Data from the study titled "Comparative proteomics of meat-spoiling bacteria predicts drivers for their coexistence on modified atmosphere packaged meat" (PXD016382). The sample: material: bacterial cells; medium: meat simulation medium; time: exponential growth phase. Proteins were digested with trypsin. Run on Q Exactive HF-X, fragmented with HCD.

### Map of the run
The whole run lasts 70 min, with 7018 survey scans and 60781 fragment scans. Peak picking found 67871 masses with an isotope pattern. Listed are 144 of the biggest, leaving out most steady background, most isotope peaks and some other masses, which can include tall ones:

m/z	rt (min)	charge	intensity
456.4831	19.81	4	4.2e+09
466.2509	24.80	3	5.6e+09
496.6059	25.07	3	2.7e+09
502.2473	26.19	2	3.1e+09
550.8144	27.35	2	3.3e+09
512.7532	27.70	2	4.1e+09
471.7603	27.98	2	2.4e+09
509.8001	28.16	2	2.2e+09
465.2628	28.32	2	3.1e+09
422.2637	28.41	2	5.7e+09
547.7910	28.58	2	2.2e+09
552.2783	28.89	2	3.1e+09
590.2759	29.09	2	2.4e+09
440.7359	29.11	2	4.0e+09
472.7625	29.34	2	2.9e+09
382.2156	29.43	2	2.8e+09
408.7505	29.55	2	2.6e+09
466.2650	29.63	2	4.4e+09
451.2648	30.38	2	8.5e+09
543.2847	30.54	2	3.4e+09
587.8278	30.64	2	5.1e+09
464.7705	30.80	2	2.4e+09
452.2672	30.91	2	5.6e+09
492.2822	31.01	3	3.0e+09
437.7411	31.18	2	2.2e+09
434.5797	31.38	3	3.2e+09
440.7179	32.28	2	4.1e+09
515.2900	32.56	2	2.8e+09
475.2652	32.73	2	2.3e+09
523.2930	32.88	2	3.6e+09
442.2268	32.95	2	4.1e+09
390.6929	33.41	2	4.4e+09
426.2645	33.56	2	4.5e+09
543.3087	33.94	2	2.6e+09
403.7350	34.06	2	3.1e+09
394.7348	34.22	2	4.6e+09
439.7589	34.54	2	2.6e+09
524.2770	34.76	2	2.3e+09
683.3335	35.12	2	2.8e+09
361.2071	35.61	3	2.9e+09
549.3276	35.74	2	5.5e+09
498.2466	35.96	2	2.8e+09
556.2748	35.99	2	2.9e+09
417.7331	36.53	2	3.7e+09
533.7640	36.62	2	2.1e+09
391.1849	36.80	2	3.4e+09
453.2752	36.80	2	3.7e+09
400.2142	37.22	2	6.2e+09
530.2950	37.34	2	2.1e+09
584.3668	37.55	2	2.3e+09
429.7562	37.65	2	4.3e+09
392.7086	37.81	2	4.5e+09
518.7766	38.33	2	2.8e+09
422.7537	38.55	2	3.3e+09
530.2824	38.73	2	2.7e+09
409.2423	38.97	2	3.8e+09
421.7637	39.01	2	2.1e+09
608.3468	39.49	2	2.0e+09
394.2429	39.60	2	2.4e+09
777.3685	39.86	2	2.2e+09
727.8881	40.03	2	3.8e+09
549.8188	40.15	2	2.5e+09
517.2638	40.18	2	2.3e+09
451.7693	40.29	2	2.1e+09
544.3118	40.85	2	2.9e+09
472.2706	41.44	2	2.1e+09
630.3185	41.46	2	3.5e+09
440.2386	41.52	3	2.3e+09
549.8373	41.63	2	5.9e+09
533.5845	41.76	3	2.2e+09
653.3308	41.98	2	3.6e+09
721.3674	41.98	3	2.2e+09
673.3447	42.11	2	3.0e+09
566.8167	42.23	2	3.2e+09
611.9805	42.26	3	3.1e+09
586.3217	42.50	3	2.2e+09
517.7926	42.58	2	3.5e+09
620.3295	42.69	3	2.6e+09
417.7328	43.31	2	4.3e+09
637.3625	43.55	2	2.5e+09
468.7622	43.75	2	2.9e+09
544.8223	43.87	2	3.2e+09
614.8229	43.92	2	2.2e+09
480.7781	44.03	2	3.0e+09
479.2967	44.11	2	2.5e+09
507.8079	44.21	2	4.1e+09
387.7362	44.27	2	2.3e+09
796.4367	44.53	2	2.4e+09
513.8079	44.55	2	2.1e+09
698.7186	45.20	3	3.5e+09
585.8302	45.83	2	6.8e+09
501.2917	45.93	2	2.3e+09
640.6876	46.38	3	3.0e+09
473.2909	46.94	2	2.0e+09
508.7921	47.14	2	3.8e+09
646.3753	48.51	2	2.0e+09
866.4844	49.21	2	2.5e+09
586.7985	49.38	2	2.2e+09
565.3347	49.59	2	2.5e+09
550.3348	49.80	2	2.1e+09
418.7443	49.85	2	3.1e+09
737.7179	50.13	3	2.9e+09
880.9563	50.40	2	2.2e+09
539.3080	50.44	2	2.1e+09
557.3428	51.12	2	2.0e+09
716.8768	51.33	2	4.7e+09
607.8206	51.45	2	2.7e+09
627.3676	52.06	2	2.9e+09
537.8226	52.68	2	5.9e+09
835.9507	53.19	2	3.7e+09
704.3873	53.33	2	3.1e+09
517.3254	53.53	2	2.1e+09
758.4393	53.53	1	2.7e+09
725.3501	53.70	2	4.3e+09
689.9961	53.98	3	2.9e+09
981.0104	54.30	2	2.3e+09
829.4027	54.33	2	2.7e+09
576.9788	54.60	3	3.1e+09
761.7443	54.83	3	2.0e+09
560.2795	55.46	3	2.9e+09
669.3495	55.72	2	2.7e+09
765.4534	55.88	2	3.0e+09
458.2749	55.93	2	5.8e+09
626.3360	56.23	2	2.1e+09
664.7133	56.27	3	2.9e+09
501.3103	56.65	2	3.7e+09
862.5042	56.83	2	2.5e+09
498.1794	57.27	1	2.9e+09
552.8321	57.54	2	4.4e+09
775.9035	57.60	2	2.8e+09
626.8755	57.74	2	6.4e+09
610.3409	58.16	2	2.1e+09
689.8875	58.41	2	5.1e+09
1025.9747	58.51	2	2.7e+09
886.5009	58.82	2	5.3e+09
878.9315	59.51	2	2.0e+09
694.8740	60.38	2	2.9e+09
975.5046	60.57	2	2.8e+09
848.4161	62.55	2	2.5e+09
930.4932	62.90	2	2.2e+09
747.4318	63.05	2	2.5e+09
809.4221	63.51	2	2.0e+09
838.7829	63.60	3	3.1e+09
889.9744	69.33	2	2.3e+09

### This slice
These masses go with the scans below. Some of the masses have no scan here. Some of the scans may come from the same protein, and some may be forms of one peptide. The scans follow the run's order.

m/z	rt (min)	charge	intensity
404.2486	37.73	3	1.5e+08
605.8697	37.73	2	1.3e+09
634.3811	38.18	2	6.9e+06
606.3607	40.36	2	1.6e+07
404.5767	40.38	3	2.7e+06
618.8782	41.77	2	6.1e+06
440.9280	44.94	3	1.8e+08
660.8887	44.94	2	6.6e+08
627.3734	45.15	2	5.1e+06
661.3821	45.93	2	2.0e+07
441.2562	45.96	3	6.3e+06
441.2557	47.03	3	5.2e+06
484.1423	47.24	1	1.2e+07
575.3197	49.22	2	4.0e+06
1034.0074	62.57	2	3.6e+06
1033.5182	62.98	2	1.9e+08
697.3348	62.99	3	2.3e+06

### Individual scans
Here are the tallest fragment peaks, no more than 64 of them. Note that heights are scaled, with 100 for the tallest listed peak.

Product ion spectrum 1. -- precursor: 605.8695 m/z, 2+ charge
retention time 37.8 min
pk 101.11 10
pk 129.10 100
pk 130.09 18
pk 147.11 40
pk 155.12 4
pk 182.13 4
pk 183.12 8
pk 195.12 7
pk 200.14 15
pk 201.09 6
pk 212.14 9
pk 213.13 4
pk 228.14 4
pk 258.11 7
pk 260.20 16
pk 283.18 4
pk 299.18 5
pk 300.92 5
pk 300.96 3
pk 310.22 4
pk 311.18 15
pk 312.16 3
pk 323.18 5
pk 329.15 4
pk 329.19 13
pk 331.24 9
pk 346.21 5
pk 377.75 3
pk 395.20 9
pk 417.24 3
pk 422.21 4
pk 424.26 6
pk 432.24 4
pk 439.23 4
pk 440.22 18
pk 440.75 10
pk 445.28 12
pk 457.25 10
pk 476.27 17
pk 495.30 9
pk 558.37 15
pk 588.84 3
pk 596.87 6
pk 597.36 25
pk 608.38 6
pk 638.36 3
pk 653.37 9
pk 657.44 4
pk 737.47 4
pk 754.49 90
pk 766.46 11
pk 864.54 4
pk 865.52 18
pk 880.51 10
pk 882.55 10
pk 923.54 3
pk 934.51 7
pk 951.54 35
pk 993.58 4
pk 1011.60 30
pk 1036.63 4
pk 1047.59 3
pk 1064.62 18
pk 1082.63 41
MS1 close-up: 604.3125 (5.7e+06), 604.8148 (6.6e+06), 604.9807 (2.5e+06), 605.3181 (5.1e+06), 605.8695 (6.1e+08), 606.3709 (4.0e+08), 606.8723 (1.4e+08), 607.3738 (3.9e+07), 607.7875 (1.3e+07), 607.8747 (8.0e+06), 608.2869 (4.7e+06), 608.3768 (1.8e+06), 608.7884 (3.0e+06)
ID: KAEQPVLNALK, 99%
Fragment annotation:
pk 101.11 10 <a1>
pk 129.10 100 <y1-18>
pk 130.09 18 <y1-17>
pk 147.11 40 <y1>
pk 155.12 4 <?>
pk 182.13 4 <b2-18>
pk 183.12 8 <b2-17>
pk 195.12 7 <?>
pk 200.14 15 <b2>
pk 201.09 6 <int AE>
pk 212.14 9 <?>
pk 213.13 4 <?>
pk 228.14 4 <int LN>
pk 258.11 7 <int EQ>
pk 260.20 16 <y2>
pk 283.18 4 <?>
pk 299.18 5 <int LNA>
pk 300.92 5 <?>
pk 300.96 3 <?>
pk 310.22 4 <int PVL>
pk 311.18 15 <b3-18>
pk 312.16 3 <b3-17>
pk 323.18 5 <?>
pk 329.15 4 <int AEQ>
pk 329.19 13 <b3>
pk 331.24 9 <y3>
pk 346.21 5 <?>
pk 377.75 3 <y7(2+)>
pk 395.20 9 <?>
pk 417.24 3 <?>
pk 422.21 4 <?>
pk 424.26 6 <int PVLN>
pk 432.24 4 <b8-17(2+)>
pk 439.23 4 <b4-18>
pk 440.22 18 <b4-17>
pk 440.75 10 <b8(2+)>
pk 445.28 12 <y4>
pk 457.25 10 <b4>
pk 476.27 17 <b9(2+)>
pk 495.30 9 <int PVLNA>
pk 558.37 15 <y5>
pk 588.84 3 <?>
pk 596.87 6 <precursor-18(2+)>
pk 597.36 25 <precursor-17(2+)>
pk 608.38 6 <int PVLNAL>
pk 638.36 3 <?>
pk 653.37 9 <b6>
pk 657.44 4 <y6>
pk 737.47 4 <y7-17>
pk 754.49 90 <y7>
pk 766.46 11 <b7>
pk 864.54 4 <?>
pk 865.52 18 <y8-17>
pk 880.51 10 <b8>
pk 882.55 10 <y8>
pk 923.54 3 <a9>
pk 934.51 7 <b9-17>
pk 951.54 35 <b9>
pk 993.58 4 <y9-18>
pk 1011.60 30 <y9>
pk 1036.63 4 <a10>
pk 1047.59 3 <b10-17>
pk 1064.62 18 <b10>
pk 1082.63 41 <y10>

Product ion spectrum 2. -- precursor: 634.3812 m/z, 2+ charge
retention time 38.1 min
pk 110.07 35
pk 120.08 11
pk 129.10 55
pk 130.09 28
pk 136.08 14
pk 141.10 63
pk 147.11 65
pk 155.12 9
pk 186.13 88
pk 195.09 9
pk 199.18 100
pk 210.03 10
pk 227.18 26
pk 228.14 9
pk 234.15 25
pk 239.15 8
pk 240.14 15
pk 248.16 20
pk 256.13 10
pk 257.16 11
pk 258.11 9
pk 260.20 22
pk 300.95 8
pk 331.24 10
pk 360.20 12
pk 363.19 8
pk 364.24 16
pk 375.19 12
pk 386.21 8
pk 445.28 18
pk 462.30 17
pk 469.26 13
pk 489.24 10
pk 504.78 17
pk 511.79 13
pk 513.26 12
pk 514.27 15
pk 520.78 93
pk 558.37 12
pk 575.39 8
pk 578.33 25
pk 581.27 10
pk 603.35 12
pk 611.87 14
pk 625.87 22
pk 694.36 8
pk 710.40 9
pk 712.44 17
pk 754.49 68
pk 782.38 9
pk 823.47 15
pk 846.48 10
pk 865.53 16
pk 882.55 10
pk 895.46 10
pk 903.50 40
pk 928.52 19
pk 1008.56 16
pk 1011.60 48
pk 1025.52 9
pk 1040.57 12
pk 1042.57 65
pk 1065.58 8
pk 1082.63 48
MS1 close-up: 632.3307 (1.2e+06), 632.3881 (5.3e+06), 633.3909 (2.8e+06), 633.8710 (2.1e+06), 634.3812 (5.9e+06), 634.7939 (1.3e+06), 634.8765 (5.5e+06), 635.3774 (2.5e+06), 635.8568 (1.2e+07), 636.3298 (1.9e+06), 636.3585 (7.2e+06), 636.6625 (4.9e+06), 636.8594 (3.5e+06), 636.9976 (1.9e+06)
Relative to scan 1, the neutral mass is about 57.02 Da heavier. Recurring here: that scan's y2, y3, y4, y5, y7, y8, y9 and y10. Moved by the same mass: scan 1's b2 to 257.16, b3 to 386.21, b4 to 514.27, b6 to 710.40, b7 to 823.47.
ID: [Carbamidomethyl]-KAEQPVLNALK, 65%; K[Carbamidomethyl]AEQPVLNALK, 25%
Too few site-determining ions to place the modification firmly.
Fragment annotation (top candidate):
pk 110.07 35 <?>
pk 120.08 11 <?>
pk 129.10 55 <y1-18>
pk 130.09 28 <y1-17>
pk 136.08 14 <?>
pk 141.10 63 <?>
pk 147.11 65 <y1>
pk 155.12 9 <?>
pk 186.13 88 <b1>
pk 195.09 9 <?>
pk 199.18 100 <?>
pk 210.03 10 <?>
pk 227.18 26 <?>
pk 228.14 9 <int LN>
pk 234.15 25 <?>
pk 239.15 8 <b2-18>
pk 240.14 15 <b2-17>
pk 248.16 20 <?>
pk 256.13 10 <?>
pk 257.16 11 <b2>
pk 258.11 9 <int EQ>
pk 260.20 22 <y2>
pk 300.95 8 <?>
pk 331.24 10 <y3>
pk 360.20 12 <?>
pk 363.19 8 <?>
pk 364.24 16 <?>
pk 375.19 12 <?>
pk 386.21 8 <b3>
pk 445.28 18 <y4>
pk 462.30 17 <?>
pk 469.26 13 <b8(2+)>
pk 489.24 10 <?>
pk 504.78 17 <b9(2+)>
pk 511.79 13 <?>
pk 513.26 12 <?>
pk 514.27 15 <b4>
pk 520.78 93 <?>
pk 558.37 12 <y5>
pk 575.39 8 <?>
pk 578.33 25 <?>
pk 581.27 10 <?>
pk 603.35 12 <?>
pk 611.87 14 <?>
pk 625.87 22 <precursor-17(2+)>
pk 694.36 8 <?>
pk 710.40 9 <b6>
pk 712.44 17 <?>
pk 754.49 68 <y7>
pk 782.38 9 <?>
pk 823.47 15 <b7>
pk 846.48 10 <?>
pk 865.53 16 <y8-17>
pk 882.55 10 <y8>
pk 895.46 10 <?>
pk 903.50 40 <?>
pk 928.52 19 <?>
pk 1008.56 16 <b9>
pk 1011.60 48 <y9>
pk 1025.52 9 <?>
pk 1040.57 12 <?>
pk 1042.57 65 <?>
pk 1065.58 8 <?>
pk 1082.63 48 <y10>

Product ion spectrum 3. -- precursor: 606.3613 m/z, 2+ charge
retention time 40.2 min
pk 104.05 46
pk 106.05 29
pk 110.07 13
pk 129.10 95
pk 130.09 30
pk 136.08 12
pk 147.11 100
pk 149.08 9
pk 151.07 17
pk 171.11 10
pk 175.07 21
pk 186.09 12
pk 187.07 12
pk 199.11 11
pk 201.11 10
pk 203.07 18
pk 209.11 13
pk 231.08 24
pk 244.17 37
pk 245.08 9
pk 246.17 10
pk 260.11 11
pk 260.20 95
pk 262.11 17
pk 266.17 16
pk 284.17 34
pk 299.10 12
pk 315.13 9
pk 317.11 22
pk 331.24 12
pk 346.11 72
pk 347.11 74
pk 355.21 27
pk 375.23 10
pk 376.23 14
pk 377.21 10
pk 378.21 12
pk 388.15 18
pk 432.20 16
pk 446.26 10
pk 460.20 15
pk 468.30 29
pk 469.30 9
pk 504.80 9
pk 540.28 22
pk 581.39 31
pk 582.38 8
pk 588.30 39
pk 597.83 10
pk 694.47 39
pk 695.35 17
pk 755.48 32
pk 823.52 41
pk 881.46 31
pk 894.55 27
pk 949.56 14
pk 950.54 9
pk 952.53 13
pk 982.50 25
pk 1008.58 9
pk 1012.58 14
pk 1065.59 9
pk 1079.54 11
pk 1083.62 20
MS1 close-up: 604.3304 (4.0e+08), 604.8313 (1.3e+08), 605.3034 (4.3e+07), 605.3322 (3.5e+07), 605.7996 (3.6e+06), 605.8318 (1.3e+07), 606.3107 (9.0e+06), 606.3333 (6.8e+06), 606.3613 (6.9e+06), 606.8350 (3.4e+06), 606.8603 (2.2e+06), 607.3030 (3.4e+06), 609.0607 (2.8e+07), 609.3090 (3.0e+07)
Relative to scan 1, this peptide measures about 0.98 Da heavier. Shared peaks include scan 1's y1, y2 and y3. Moved by the same mass: that scan's b9 to 952.53, b10 to 1065.59, y4 to 446.26, y7 to 755.48, y9 to 1012.58.
ID: KAEQPVLN[Deamidated]ALK, 98%
Fragment annotation:
pk 104.05 46 <?>
pk 106.05 29 <?>
pk 110.07 13 <?>
pk 129.10 95 <y1-18>
pk 130.09 30 <y1-17>
pk 136.08 12 <?>
pk 147.11 100 <y1>
pk 149.08 9 <?>
pk 151.07 17 <?>
pk 171.11 10 <?>
pk 175.07 21 <?>
pk 186.09 12 <?>
pk 187.07 12 <?>
pk 199.11 11 <?>
pk 201.11 10 <?>
pk 203.07 18 <?>
pk 209.11 13 <?>
pk 231.08 24 <?>
pk 244.17 37 <?>
pk 245.08 9 <?>
pk 246.17 10 <?>
pk 260.11 11 <?>
pk 260.20 95 <y2>
pk 262.11 17 <?>
pk 266.17 16 <?>
pk 284.17 34 <?>
pk 299.10 12 <?>
pk 315.13 9 <?>
pk 317.11 22 <?>
pk 331.24 12 <y3>
pk 346.11 72 <?>
pk 347.11 74 <?>
pk 355.21 27 <?>
pk 375.23 10 <?>
pk 376.23 14 <?>
pk 377.21 10 <?>
pk 378.21 12 <?>
pk 388.15 18 <?>
pk 432.20 16 <?>
pk 446.26 10 <y4>
pk 460.20 15 <?>
pk 468.30 29 <?>
pk 469.30 9 <?>
pk 504.80 9 <?>
pk 540.28 22 <?>
pk 581.39 31 <?>
pk 582.38 8 <?>
pk 588.30 39 <?>
pk 597.83 10 <precursor-17(2+)>
pk 694.47 39 <?>
pk 695.35 17 <?>
pk 755.48 32 <y7>
pk 823.52 41 <?>
pk 881.46 31 <?>
pk 894.55 27 <?>
pk 949.56 14 <?>
pk 950.54 9 <?>
pk 952.53 13 <b9>
pk 982.50 25 <?>
pk 1008.58 9 <?>
pk 1012.58 14 <y9>
pk 1065.59 9 <b10>
pk 1079.54 11 <?>
pk 1083.62 20 <y10>

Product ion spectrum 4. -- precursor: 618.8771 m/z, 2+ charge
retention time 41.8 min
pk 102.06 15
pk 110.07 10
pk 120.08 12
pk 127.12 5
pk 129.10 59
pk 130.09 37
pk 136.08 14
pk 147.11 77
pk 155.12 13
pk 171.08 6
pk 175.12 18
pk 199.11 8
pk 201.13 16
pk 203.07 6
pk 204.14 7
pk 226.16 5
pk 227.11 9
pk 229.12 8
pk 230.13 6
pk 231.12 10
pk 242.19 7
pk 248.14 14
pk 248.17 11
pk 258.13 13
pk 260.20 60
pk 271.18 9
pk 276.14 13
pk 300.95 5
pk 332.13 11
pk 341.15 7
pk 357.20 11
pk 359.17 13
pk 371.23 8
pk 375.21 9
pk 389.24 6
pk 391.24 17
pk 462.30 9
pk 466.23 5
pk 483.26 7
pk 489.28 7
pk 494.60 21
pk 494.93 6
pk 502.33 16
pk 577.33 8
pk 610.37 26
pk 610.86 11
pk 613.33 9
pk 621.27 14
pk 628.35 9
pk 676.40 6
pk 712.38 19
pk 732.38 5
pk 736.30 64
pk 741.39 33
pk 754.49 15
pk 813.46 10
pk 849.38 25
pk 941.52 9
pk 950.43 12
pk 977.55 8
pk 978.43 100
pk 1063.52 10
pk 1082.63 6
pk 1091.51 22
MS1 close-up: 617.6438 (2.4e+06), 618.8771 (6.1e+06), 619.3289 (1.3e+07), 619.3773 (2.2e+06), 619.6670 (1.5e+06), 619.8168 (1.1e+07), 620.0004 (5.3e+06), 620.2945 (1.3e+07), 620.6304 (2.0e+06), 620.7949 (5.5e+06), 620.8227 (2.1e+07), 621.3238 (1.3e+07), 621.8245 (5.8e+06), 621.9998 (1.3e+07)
Relative to scan 1, the neutral mass is about 26.02 Da heavier. Recurring here: that scan's y1, y2, y7 and y10. Moved by the same mass, divided by the ion's charge: scan 1's b2 to 226.16, b4 to 483.26, b9 to 977.55, b9(2+) to 489.28.
ID: [Delta:H(2)C(2)]-KAEQPVLNALK, 90%
Fragment annotation:
pk 102.06 15 <imm(E)>
pk 110.07 10 <?>
pk 120.08 12 <?>
pk 127.12 5 <a1>
pk 129.10 59 <y1-18>
pk 130.09 37 <y1-17>
pk 136.08 14 <?>
pk 147.11 77 <y1>
pk 155.12 13 <b1>
pk 171.08 6 <?>
pk 175.12 18 <?>
pk 199.11 8 <?>
pk 201.13 16 <?>
pk 203.07 6 <?>
pk 204.14 7 <?>
pk 226.16 5 <b2>
pk 227.11 9 <?>
pk 229.12 8 <?>
pk 230.13 6 <?>
pk 231.12 10 <?>
pk 242.19 7 <y2-18>
pk 248.14 14 <?>
pk 248.17 11 <?>
pk 258.13 13 <?>
pk 260.20 60 <y2>
pk 271.18 9 <?>
pk 276.14 13 <?>
pk 300.95 5 <?>
pk 332.13 11 <?>
pk 341.15 7 <?>
pk 357.20 11 <?>
pk 359.17 13 <?>
pk 371.23 8 <?>
pk 375.21 9 <?>
pk 389.24 6 <?>
pk 391.24 17 <?>
pk 462.30 9 <?>
pk 466.23 5 <b4-17>
pk 483.26 7 <b4>
pk 489.28 7 <b9(2+)>
pk 494.60 21 <?>
pk 494.93 6 <?>
pk 502.33 16 <?>
pk 577.33 8 <?>
pk 610.37 26 <precursor-17(2+)>
pk 610.86 11 <?>
pk 613.33 9 <?>
pk 621.27 14 <?>
pk 628.35 9 <?>
pk 676.40 6 <?>
pk 712.38 19 <?>
pk 732.38 5 <?>
pk 736.30 64 <?>
pk 741.39 33 <?>
pk 754.49 15 <y7>
pk 813.46 10 <?>
pk 849.38 25 <?>
pk 941.52 9 <?>
pk 950.43 12 <?>
pk 977.55 8 <b9>
pk 978.43 100 <?>
pk 1063.52 10 <?>
pk 1082.63 6 <y10>
pk 1091.51 22 <?>

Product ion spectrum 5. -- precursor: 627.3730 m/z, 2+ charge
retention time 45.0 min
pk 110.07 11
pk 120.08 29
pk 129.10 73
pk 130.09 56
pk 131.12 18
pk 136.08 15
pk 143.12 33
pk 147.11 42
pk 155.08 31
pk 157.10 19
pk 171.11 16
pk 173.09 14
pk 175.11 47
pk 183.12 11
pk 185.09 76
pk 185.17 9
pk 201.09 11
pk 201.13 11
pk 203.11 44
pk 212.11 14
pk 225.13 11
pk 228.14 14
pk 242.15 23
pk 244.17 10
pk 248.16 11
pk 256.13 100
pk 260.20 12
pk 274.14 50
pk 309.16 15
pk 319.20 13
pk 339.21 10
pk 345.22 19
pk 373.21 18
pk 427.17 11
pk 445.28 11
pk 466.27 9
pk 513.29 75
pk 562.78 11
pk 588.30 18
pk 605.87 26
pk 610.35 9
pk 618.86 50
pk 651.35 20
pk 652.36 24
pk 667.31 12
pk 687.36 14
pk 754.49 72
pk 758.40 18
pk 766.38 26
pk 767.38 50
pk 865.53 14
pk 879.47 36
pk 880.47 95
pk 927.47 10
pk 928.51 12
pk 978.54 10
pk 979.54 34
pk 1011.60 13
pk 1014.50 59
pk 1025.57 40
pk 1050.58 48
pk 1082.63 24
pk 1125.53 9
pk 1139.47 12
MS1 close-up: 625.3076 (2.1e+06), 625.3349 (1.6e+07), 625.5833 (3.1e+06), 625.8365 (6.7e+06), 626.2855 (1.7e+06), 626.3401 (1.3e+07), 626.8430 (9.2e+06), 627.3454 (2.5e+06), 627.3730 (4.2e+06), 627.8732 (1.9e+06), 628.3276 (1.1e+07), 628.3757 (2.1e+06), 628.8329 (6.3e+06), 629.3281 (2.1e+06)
Compared with scan 1, this peptide measures about 43.01 Da heavier. Shared peaks include scan 1's y1, y2, y4, y7, y9 and y10.
ID: [Carbamyl]-KAEQPVLNALK, 70%; K[Carbamyl]AEQPVLNALK, 20%
Too few site-determining ions to place the modification firmly.
Fragment annotation (top candidate):
pk 110.07 11 <?>
pk 120.08 29 <?>
pk 129.10 73 <y1-18>
pk 130.09 56 <y1-17>
pk 131.12 18 <?>
pk 136.08 15 <?>
pk 143.12 33 <?>
pk 147.11 42 <y1>
pk 155.08 31 <?>
pk 157.10 19 <?>
pk 171.11 16 <?>
pk 173.09 14 <?>
pk 175.11 47 <?>
pk 183.12 11 <?>
pk 185.09 76 <?>
pk 185.17 9 <?>
pk 201.09 11 <?>
pk 201.13 11 <?>
pk 203.11 44 <?>
pk 212.11 14 <?>
pk 225.13 11 <?>
pk 228.14 14 <?>
pk 242.15 23 <?>
pk 244.17 10 <?>
pk 248.16 11 <?>
pk 256.13 100 <?>
pk 260.20 12 <y2>
pk 274.14 50 <?>
pk 309.16 15 <?>
pk 319.20 13 <?>
pk 339.21 10 <?>
pk 345.22 19 <?>
pk 373.21 18 <?>
pk 427.17 11 <?>
pk 445.28 11 <y4>
pk 466.27 9 <?>
pk 513.29 75 <?>
pk 562.78 11 <?>
pk 588.30 18 <?>
pk 605.87 26 <?>
pk 610.35 9 <?>
pk 618.86 50 <precursor-17(2+)>
pk 651.35 20 <?>
pk 652.36 24 <?>
pk 667.31 12 <?>
pk 687.36 14 <?>
pk 754.49 72 <y7>
pk 758.40 18 <?>
pk 766.38 26 <?>
pk 767.38 50 <?>
pk 865.53 14 <y8-17>
pk 879.47 36 <?>
pk 880.47 95 <?>
pk 927.47 10 <?>
pk 928.51 12 <?>
pk 978.54 10 <?>
pk 979.54 34 <?>
pk 1011.60 13 <y9>
pk 1014.50 59 <?>
pk 1025.57 40 <?>
pk 1050.58 48 <?>
pk 1082.63 24 <y10>
pk 1125.53 9 <?>
pk 1139.47 12 <?>

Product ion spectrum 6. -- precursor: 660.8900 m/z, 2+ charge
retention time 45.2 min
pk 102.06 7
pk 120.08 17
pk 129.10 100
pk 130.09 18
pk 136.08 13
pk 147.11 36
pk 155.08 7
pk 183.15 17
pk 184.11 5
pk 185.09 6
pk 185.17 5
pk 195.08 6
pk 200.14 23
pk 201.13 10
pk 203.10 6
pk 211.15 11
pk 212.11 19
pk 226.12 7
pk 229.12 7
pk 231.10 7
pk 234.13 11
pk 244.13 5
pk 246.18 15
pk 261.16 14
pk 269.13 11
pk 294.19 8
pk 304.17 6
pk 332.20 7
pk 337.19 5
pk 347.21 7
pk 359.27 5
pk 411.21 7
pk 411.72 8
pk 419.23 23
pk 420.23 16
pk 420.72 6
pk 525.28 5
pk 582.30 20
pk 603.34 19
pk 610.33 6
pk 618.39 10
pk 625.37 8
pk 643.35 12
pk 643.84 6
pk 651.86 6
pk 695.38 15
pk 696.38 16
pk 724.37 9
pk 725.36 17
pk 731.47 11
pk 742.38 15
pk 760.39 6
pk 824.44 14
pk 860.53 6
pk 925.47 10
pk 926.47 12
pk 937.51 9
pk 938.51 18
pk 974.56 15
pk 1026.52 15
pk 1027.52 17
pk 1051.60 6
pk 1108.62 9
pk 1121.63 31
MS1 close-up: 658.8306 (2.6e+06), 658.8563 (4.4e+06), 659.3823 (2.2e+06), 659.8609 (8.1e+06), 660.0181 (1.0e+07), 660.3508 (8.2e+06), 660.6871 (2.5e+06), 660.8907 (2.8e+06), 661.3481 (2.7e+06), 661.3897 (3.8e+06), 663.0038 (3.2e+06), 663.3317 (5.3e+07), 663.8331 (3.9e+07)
ID: AKFNEITASLVK, 99%
Fragment annotation:
pk 102.06 7 <imm(E)>
pk 120.08 17 <imm(F)>
pk 129.10 100 <y1-18>
pk 130.09 18 <y1-17>
pk 136.08 13 <?>
pk 147.11 36 <y1>
pk 155.08 7 <?>
pk 183.15 17 <?>
pk 184.11 5 <?>
pk 185.09 6 <?>
pk 185.17 5 <?>
pk 195.08 6 <?>
pk 200.14 23 <b2>
pk 201.13 10 <?>
pk 203.10 6 <?>
pk 211.15 11 <?>
pk 212.11 19 <?>
pk 226.12 7 <?>
pk 229.12 7 <?>
pk 231.10 7 <?>
pk 234.13 11 <?>
pk 244.13 5 <?>
pk 246.18 15 <y2>
pk 261.16 14 <?>
pk 269.13 11 <?>
pk 294.19 8 <?>
pk 304.17 6 <?>
pk 332.20 7 <?>
pk 337.19 5 <?>
pk 347.21 7 <b3>
pk 359.27 5 <y3>
pk 411.21 7 <?>
pk 411.72 8 <?>
pk 419.23 23 <?>
pk 420.23 16 <?>
pk 420.72 6 <?>
pk 525.28 5 <?>
pk 582.30 20 <?>
pk 603.34 19 <?>
pk 610.33 6 <?>
pk 618.39 10 <y6>
pk 625.37 8 <y11(2+)>
pk 643.35 12 <?>
pk 643.84 6 <?>
pk 651.86 6 <?>
pk 695.38 15 <?>
pk 696.38 16 <?>
pk 724.37 9 <?>
pk 725.36 17 <?>
pk 731.47 11 <y7>
pk 742.38 15 <?>
pk 760.39 6 <?>
pk 824.44 14 <?>
pk 860.53 6 <y8>
pk 925.47 10 <?>
pk 926.47 12 <?>
pk 937.51 9 <?>
pk 938.51 18 <?>
pk 974.56 15 <y9>
pk 1026.52 15 <?>
pk 1027.52 17 <?>
pk 1051.60 6 <?>
pk 1108.62 9 <?>
pk 1121.63 31 <y10>

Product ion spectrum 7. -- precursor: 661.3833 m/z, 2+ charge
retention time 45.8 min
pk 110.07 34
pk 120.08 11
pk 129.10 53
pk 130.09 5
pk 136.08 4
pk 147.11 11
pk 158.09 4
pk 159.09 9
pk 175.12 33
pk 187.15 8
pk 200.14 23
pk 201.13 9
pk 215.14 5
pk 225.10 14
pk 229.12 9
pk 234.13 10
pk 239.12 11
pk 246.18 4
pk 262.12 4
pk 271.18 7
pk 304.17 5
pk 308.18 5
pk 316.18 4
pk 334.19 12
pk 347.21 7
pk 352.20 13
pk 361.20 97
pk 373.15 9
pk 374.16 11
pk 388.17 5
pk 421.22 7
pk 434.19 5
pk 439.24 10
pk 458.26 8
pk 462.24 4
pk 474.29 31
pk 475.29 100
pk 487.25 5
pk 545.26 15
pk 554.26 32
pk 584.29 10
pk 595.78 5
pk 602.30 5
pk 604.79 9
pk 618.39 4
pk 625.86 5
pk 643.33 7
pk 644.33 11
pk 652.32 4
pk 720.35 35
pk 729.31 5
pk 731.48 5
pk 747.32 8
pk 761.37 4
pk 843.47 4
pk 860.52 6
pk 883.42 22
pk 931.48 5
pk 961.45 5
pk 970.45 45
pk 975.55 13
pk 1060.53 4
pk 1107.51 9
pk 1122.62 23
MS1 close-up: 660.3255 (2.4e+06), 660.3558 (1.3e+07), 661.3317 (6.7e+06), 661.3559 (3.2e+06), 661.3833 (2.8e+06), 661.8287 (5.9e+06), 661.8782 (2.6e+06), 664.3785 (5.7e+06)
Against scan 6, this peptide measures about 0.99 Da heavier. The peaks in common include scan 6's b2, b3, y1, y2, y6, y7 and y8. Moved by the same mass, divided by the ion's charge: scan 6's y9 to 975.55, y10 to 1122.62, y11(2+) to 625.86.
ID: AKFN[Deamidated]EITASLVK, 90%
Fragment annotation:
pk 110.07 34 <?>
pk 120.08 11 <imm(F)>
pk 129.10 53 <y1-18>
pk 130.09 5 <y1-17>
pk 136.08 4 <?>
pk 147.11 11 <y1>
pk 158.09 4 <?>
pk 159.09 9 <?>
pk 175.12 33 <?>
pk 187.15 8 <?>
pk 200.14 23 <b2>
pk 201.13 9 <?>
pk 215.14 5 <?>
pk 225.10 14 <?>
pk 229.12 9 <?>
pk 234.13 10 <?>
pk 239.12 11 <?>
pk 246.18 4 <y2>
pk 262.12 4 <?>
pk 271.18 7 <?>
pk 304.17 5 <?>
pk 308.18 5 <?>
pk 316.18 4 <?>
pk 334.19 12 <?>
pk 347.21 7 <b3>
pk 352.20 13 <?>
pk 361.20 97 <?>
pk 373.15 9 <?>
pk 374.16 11 <?>
pk 388.17 5 <?>
pk 421.22 7 <?>
pk 434.19 5 <?>
pk 439.24 10 <?>
pk 458.26 8 <?>
pk 462.24 4 <b4>
pk 474.29 31 <?>
pk 475.29 100 <?>
pk 487.25 5 <?>
pk 545.26 15 <?>
pk 554.26 32 <?>
pk 584.29 10 <?>
pk 595.78 5 <?>
pk 602.30 5 <?>
pk 604.79 9 <?>
pk 618.39 4 <y6>
pk 625.86 5 <y11(2+)>
pk 643.33 7 <?>
pk 644.33 11 <?>
pk 652.32 4 <?>
pk 720.35 35 <?>
pk 729.31 5 <?>
pk 731.48 5 <y7>
pk 747.32 8 <?>
pk 761.37 4 <?>
pk 843.47 4 <?>
pk 860.52 6 <y8>
pk 883.42 22 <?>
pk 931.48 5 <?>
pk 961.45 5 <?>
pk 970.45 45 <?>
pk 975.55 13 <y9>
pk 1060.53 4 <?>
pk 1107.51 9 <?>
pk 1122.62 23 <y10>

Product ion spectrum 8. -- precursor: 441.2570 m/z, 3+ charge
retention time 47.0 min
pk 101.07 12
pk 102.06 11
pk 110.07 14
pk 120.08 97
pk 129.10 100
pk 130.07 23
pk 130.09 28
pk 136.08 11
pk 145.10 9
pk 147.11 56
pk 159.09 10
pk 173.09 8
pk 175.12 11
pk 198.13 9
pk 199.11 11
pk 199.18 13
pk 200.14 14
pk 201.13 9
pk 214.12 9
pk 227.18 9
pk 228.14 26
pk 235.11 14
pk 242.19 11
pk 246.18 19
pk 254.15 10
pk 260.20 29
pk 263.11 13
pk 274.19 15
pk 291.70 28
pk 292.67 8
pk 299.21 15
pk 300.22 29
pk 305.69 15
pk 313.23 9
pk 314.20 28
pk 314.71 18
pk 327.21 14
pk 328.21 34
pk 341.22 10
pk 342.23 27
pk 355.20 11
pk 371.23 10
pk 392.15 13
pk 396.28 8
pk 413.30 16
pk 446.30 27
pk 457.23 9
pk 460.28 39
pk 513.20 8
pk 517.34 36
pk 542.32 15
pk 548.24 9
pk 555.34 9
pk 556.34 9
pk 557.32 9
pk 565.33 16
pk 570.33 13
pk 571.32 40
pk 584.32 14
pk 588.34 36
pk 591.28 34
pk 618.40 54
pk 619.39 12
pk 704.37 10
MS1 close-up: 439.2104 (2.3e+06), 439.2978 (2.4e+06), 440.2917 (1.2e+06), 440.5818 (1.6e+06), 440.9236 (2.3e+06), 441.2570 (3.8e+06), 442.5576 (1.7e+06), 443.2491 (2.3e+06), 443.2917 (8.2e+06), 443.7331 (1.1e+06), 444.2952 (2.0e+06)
The same neutral mass as scan 7, at another charge. Recurring here: that scan's b2, y1 and y2.
ID: AKFN[Deamidated]EITASLVK, 95%
Fragment annotation:
pk 101.07 12 <?>
pk 102.06 11 <imm(E)>
pk 110.07 14 <?>
pk 120.08 97 <imm(F)>
pk 129.10 100 <y1-18>
pk 130.07 23 <?>
pk 130.09 28 <y1-17>
pk 136.08 11 <?>
pk 145.10 9 <?>
pk 147.11 56 <y1>
pk 159.09 10 <?>
pk 173.09 8 <?>
pk 175.12 11 <?>
pk 198.13 9 <?>
pk 199.11 11 <?>
pk 199.18 13 <?>
pk 200.14 14 <b2>
pk 201.13 9 <?>
pk 214.12 9 <?>
pk 227.18 9 <?>
pk 228.14 26 <?>
pk 235.11 14 <?>
pk 242.19 11 <?>
pk 246.18 19 <y2>
pk 254.15 10 <?>
pk 260.20 29 <?>
pk 263.11 13 <?>
pk 274.19 15 <?>
pk 291.70 28 <?>
pk 292.67 8 <?>
pk 299.21 15 <?>
pk 300.22 29 <?>
pk 305.69 15 <?>
pk 313.23 9 <?>
pk 314.20 28 <?>
pk 314.71 18 <?>
pk 327.21 14 <?>
pk 328.21 34 <?>
pk 341.22 10 <?>
pk 342.23 27 <?>
pk 355.20 11 <?>
pk 371.23 10 <int ASLV>
pk 392.15 13 <int FN[Deamidated]E>
pk 396.28 8 <?>
pk 413.30 16 <?>
pk 446.30 27 <y4>
pk 457.23 9 <?>
pk 460.28 39 <?>
pk 513.20 8 <?>
pk 517.34 36 <y5>
pk 542.32 15 <?>
pk 548.24 9 <?>
pk 555.34 9 <?>
pk 556.34 9 <?>
pk 557.32 9 <?>
pk 565.33 16 <?>
pk 570.33 13 <?>
pk 571.32 40 <?>
pk 584.32 14 <?>
pk 588.34 36 <?>
pk 591.28 34 <b5>
pk 618.40 54 <?>
pk 619.39 12 <?>
pk 704.37 10 <b6>

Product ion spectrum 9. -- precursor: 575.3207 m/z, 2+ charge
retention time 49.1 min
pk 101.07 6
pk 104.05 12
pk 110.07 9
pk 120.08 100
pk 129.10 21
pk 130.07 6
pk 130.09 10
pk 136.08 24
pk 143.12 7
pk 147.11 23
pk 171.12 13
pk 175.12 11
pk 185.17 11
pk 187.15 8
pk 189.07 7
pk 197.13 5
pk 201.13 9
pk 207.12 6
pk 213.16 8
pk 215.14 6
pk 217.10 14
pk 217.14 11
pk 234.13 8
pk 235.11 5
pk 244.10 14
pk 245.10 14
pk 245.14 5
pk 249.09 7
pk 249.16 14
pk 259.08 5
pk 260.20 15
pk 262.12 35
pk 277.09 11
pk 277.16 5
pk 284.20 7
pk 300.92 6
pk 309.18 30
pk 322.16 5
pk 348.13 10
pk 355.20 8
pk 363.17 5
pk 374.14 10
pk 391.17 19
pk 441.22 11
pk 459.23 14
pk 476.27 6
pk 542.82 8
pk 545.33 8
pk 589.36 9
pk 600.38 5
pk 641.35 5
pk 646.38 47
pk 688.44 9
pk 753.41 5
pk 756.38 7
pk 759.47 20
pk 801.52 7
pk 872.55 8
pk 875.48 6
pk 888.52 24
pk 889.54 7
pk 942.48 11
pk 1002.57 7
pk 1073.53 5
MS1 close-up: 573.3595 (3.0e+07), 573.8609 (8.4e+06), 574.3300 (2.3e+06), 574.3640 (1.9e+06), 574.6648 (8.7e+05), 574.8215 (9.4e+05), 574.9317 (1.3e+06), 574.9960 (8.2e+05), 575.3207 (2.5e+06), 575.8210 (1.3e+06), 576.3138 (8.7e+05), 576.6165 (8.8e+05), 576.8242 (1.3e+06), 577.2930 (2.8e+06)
ID: FNEITAS[Formyl]LVK, 80%; none of these, 20%
Fragment annotation:
pk 101.07 6 <?>
pk 104.05 12 <?>
pk 110.07 9 <?>
pk 120.08 100 <imm(F)>
pk 129.10 21 <y1-18>
pk 130.07 6 <?>
pk 130.09 10 <y1-17>
pk 136.08 24 <?>
pk 143.12 7 <?>
pk 147.11 23 <y1>
pk 171.12 13 <?>
pk 175.12 11 <?>
pk 185.17 11 <int LV-28>
pk 187.15 8 <int IT-28>
pk 189.07 7 <?>
pk 197.13 5 <int IT-18>
pk 201.13 9 <?>
pk 207.12 6 <?>
pk 213.16 8 <int LV>
pk 215.14 6 <int IT>
pk 217.10 14 <?>
pk 217.14 11 <?>
pk 234.13 8 <a2>
pk 235.11 5 <?>
pk 244.10 14 <int NE>
pk 245.10 14 <b2-17>
pk 245.14 5 <?>
pk 249.09 7 <?>
pk 249.16 14 <?>
pk 259.08 5 <?>
pk 260.20 15 <?>
pk 262.12 35 <b2>
pk 277.09 11 <?>
pk 277.16 5 <?>
pk 284.20 7 <?>
pk 300.92 6 <?>
pk 309.18 30 <?>
pk 322.16 5 <?>
pk 348.13 10 <?>
pk 355.20 8 <?>
pk 363.17 5 <a3>
pk 374.14 10 <b3-17>
pk 391.17 19 <b3>
pk 441.22 11 <?>
pk 459.23 14 <?>
pk 476.27 6 <?>
pk 542.82 8 <?>
pk 545.33 8 <y5>
pk 589.36 9 <?>
pk 600.38 5 <?>
pk 641.35 5 <?>
pk 646.38 47 <y6>
pk 688.44 9 <?>
pk 753.41 5 <?>
pk 756.38 7 <?>
pk 759.47 20 <y7>
pk 801.52 7 <?>
pk 872.55 8 <?>
pk 875.48 6 <?>
pk 888.52 24 <y8>
pk 889.54 7 <?>
pk 942.48 11 <?>
pk 1002.57 7 <?>
pk 1073.53 5 <?>

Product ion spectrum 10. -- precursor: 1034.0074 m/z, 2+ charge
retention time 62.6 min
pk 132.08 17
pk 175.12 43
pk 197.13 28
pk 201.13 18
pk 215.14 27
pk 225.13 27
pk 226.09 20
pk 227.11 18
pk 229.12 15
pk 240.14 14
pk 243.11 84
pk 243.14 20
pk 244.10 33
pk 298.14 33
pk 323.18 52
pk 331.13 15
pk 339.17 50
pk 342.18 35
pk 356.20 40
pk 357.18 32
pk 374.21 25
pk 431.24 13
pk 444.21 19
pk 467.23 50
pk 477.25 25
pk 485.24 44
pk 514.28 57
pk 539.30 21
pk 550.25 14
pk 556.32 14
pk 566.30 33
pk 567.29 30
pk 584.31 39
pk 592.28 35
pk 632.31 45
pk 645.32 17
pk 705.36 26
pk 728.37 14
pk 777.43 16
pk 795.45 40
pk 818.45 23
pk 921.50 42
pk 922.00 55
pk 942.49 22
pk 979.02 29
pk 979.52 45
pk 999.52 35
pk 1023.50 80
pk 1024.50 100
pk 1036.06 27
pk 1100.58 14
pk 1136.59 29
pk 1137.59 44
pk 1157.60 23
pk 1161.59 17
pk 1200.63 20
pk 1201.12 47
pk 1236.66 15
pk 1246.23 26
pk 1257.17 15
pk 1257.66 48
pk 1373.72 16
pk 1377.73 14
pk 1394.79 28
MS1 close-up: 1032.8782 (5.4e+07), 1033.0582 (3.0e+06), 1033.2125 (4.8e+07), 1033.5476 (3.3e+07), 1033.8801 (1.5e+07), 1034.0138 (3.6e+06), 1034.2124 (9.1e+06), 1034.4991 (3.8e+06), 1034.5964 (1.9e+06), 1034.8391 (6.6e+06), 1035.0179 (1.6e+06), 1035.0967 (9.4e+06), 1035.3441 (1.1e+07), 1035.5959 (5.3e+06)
ID: DAGLSFSDIDEVILN[Deamidated]GGSTR, 90%
Fragment annotation:
pk 132.08 17 <?>
pk 175.12 43 <y1>
pk 197.13 28 <?>
pk 201.13 18 <?>
pk 215.14 27 <?>
pk 225.13 27 <?>
pk 226.09 20 <b3-18>
pk 227.11 18 <?>
pk 229.12 15 <?>
pk 240.14 14 <?>
pk 243.11 84 <?>
pk 243.14 20 <?>
pk 244.10 33 <b3>
pk 298.14 33 <?>
pk 323.18 52 <?>
pk 331.13 15 <?>
pk 339.17 50 <b4-18>
pk 342.18 35 <?>
pk 356.20 40 <?>
pk 357.18 32 <b4>
pk 374.21 25 <?>
pk 431.24 13 <?>
pk 444.21 19 <b5>
pk 467.23 50 <?>
pk 477.25 25 <y5>
pk 485.24 44 <?>
pk 514.28 57 <?>
pk 539.30 21 <?>
pk 550.25 14 <?>
pk 556.32 14 <?>
pk 566.30 33 <?>
pk 567.29 30 <?>
pk 584.31 39 <?>
pk 592.28 35 <y6>
pk 632.31 45 <?>
pk 645.32 17 <?>
pk 705.36 26 <y7>
pk 728.37 14 <?>
pk 777.43 16 <?>
pk 795.45 40 <?>
pk 818.45 23 <y8>
pk 921.50 42 <?>
pk 922.00 55 <?>
pk 942.49 22 <?>
pk 979.02 29 <?>
pk 979.52 45 <?>
pk 999.52 35 <?>
pk 1023.50 80 <?>
pk 1024.50 100 <?>
pk 1036.06 27 <?>
pk 1100.58 14 <?>
pk 1136.59 29 <?>
pk 1137.59 44 <?>
pk 1157.60 23 <?>
pk 1161.59 17 <y11>
pk 1200.63 20 <?>
pk 1201.12 47 <?>
pk 1236.66 15 <?>
pk 1246.23 26 <?>
pk 1257.17 15 <?>
pk 1257.66 48 <y12-17>
pk 1373.72 16 <?>
pk 1377.73 14 <?>
pk 1394.79 28 <?>

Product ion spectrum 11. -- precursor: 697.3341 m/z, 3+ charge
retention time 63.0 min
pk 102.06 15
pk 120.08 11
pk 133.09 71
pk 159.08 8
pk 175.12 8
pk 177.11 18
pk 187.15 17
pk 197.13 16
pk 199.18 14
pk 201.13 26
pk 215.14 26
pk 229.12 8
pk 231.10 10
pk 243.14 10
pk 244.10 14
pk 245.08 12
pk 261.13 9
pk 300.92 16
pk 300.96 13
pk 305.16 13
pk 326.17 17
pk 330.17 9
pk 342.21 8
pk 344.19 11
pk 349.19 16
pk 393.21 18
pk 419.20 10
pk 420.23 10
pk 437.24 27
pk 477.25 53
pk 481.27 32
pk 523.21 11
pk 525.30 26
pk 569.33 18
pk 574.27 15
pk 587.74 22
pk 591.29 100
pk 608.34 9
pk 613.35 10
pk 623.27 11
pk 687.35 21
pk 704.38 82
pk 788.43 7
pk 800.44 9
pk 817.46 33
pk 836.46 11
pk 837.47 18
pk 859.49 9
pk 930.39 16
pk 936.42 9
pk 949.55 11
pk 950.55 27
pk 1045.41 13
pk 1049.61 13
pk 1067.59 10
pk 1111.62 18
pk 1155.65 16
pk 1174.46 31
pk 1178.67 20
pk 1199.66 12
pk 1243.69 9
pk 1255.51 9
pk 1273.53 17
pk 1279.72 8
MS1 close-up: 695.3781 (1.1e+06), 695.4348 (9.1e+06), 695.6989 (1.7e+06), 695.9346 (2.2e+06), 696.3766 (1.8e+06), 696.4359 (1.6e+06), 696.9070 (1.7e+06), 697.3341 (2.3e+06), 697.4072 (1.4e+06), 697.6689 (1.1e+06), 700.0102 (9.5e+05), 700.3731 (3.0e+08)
Relative to scan 10, the neutral mass is about 22.98 Da heavier. Shared peaks include scan 10's b3, y1 and y5.
ID: DAGLSFSDIDEVILNGGSTR with an aluminium ion in place of three protons (+23.958 Da) (unlocalised), 90%
Fragment annotation:
pk 102.06 15 <imm(E)>
pk 120.08 11 <imm(F)>
pk 133.09 71 <?>
pk 159.08 8 <a2>
pk 175.12 8 <y1>
pk 177.11 18 <?>
pk 187.15 17 <?>
pk 197.13 16 <?>
pk 199.18 14 <?>
pk 201.13 26 <?>
pk 215.14 26 <?>
pk 229.12 8 <?>
pk 231.10 10 <?>
pk 243.14 10 <?>
pk 244.10 14 <b3>
pk 245.08 12 <?>
pk 261.13 9 <?>
pk 300.92 16 <?>
pk 300.96 13 <?>
pk 305.16 13 <?>
pk 326.17 17 <?>
pk 330.17 9 <?>
pk 342.21 8 <int EVI>
pk 344.19 11 <?>
pk 349.19 16 <?>
pk 393.21 18 <?>
pk 419.20 10 <?>
pk 420.23 10 <y4>
pk 437.24 27 <?>
pk 477.25 53 <y5>
pk 481.27 32 <?>
pk 523.21 11 <?>
pk 525.30 26 <?>
pk 569.33 18 <?>
pk 574.27 15 <y6-17>
pk 587.74 22 <?>
pk 591.29 100 <y6>
pk 608.34 9 <?>
pk 613.35 10 <?>
pk 623.27 11 <?>
pk 687.35 21 <y7-17>
pk 704.38 82 <y7>
pk 788.43 7 <?>
pk 800.44 9 <y8-17>
pk 817.46 33 <y8>
pk 836.46 11 <?>
pk 837.47 18 <?>
pk 859.49 9 <?>
pk 930.39 16 <b9>
pk 936.42 9 <?>
pk 949.55 11 <?>
pk 950.55 27 <?>
pk 1045.41 13 <b10>
pk 1049.61 13 <?>
pk 1067.59 10 <?>
pk 1111.62 18 <?>
pk 1155.65 16 <?>
pk 1174.46 31 <b11>
pk 1178.67 20 <?>
pk 1199.66 12 <?>
pk 1243.69 9 <?>
pk 1255.51 9 <b12-18>
pk 1273.53 17 <b12>
pk 1279.72 8 <?>

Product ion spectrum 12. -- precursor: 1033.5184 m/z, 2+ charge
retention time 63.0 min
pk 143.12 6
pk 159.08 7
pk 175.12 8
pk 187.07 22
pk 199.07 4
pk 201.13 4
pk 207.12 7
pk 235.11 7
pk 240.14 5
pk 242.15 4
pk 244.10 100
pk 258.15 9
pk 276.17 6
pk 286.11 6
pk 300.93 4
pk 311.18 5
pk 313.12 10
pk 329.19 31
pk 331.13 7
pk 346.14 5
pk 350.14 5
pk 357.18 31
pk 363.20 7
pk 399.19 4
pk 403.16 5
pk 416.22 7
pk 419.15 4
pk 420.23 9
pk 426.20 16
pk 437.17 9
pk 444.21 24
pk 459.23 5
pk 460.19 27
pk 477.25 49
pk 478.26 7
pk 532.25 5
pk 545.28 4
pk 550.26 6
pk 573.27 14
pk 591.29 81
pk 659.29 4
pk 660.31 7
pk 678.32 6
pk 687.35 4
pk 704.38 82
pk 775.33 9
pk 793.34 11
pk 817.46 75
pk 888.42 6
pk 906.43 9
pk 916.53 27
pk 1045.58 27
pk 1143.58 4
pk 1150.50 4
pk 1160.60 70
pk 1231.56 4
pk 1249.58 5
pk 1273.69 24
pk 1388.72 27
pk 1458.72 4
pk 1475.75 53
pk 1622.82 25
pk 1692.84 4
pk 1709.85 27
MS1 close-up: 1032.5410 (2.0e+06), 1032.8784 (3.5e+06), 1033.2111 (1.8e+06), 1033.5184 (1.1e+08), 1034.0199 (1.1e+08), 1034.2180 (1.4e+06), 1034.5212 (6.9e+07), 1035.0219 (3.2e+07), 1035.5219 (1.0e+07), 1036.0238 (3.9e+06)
Against scan 10, the neutral mass is about 0.98 Da lighter. Shared peaks include that scan's b3, b4, b5, y1 and y5. Moved by the same mass: scan 10's y6 to 591.29, y7 to 704.38, y8 to 817.46, y11 to 1160.60.
ID: DAGLSFSDIDEVILNGGSTR, 99%
Fragment annotation:
pk 143.12 6 <?>
pk 159.08 7 <a2>
pk 175.12 8 <y1>
pk 187.07 22 <b2>
pk 199.07 4 <?>
pk 201.13 4 <int LS>
pk 207.12 7 <int SF-28>
pk 235.11 7 <int SF>
pk 240.14 5 <int GLS-18>
pk 242.15 4 <int AGL>
pk 244.10 100 <b3>
pk 258.15 9 <int GLS>
pk 276.17 6 <y2>
pk 286.11 6 <?>
pk 300.93 4 <?>
pk 311.18 5 <?>
pk 313.12 10 <?>
pk 329.19 31 <a4>
pk 331.13 7 <?>
pk 346.14 5 <?>
pk 350.14 5 <int FSD>
pk 357.18 31 <b4>
pk 363.20 7 <y3>
pk 399.19 4 <?>
pk 403.16 5 <?>
pk 416.22 7 <a5>
pk 419.15 4 <?>
pk 420.23 9 <y4>
pk 426.20 16 <b5-18>
pk 437.17 9 <int SFSD>
pk 444.21 24 <b5>
pk 459.23 5 <y5-18>
pk 460.19 27 <?>
pk 477.25 49 <y5>
pk 478.26 7 <?>
pk 532.25 5 <?>
pk 545.28 4 <?>
pk 550.26 6 <?>
pk 573.27 14 <b6-18>
pk 591.29 81 <y6>
pk 659.29 4 <?>
pk 660.31 7 <b7-18>
pk 678.32 6 <b7>
pk 687.35 4 <y7-17>
pk 704.38 82 <y7>
pk 775.33 9 <b8-18>
pk 793.34 11 <b8>
pk 817.46 75 <y8>
pk 888.42 6 <b9-18>
pk 906.43 9 <b9>
pk 916.53 27 <y9>
pk 1045.58 27 <y10>
pk 1143.58 4 <y11-17>
pk 1150.50 4 <b11>
pk 1160.60 70 <y11>
pk 1231.56 4 <b12-18>
pk 1249.58 5 <b12>
pk 1273.69 24 <y12>
pk 1388.72 27 <y13>
pk 1458.72 4 <y14-17>
pk 1475.75 53 <b14>
pk 1622.82 25 <y15>
pk 1692.84 4 <y16-17>
pk 1709.85 27 <y16>

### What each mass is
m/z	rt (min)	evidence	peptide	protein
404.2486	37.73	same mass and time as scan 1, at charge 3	KAEQPVLNALK	dnaK
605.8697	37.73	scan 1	KAEQPVLNALK	dnaK
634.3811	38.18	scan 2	[Carbamidomethyl]-KAEQPVLNALK (site uncertain)	dnaK
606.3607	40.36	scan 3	KAEQPVLN[Deamidated]ALK	dnaK
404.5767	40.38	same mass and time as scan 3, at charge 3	KAEQPVLN[Deamidated]ALK	dnaK
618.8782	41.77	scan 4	[Delta:H(2)C(2)]-KAEQPVLNALK	dnaK
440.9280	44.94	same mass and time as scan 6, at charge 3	AKFNEITASLVK	dnaK
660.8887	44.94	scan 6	AKFNEITASLVK	dnaK
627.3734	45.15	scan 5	[Carbamyl]-KAEQPVLNALK (site uncertain)	dnaK
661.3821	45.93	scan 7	AKFN[Deamidated]EITASLVK	dnaK
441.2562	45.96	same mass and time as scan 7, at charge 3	AKFN[Deamidated]EITASLVK	dnaK
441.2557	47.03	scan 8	AKFN[Deamidated]EITASLVK	dnaK
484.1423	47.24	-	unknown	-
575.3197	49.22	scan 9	FNEITAS[Formyl]LVK (uncertain)	dnaK, if the peptide is right
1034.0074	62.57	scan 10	DAGLSFSDIDEVILN[Deamidated]GGSTR	dnaK
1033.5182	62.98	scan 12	DAGLSFSDIDEVILNGGSTR	dnaK
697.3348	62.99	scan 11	DAGLSFSDIDEVILNGGSTR plus an aluminium ion in place of three protons (+23.958 Da), site not determined	dnaK

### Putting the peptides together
- Scans 1, 2, 3, 4, 5, 6, 7, 8, 10, 11 and 12: 3 peptides of Chaperone protein DnaK (dnaK, A0AB35FWL2). These scans cover residues 274-316 of its 614 residues. Scan 9 may belong here too.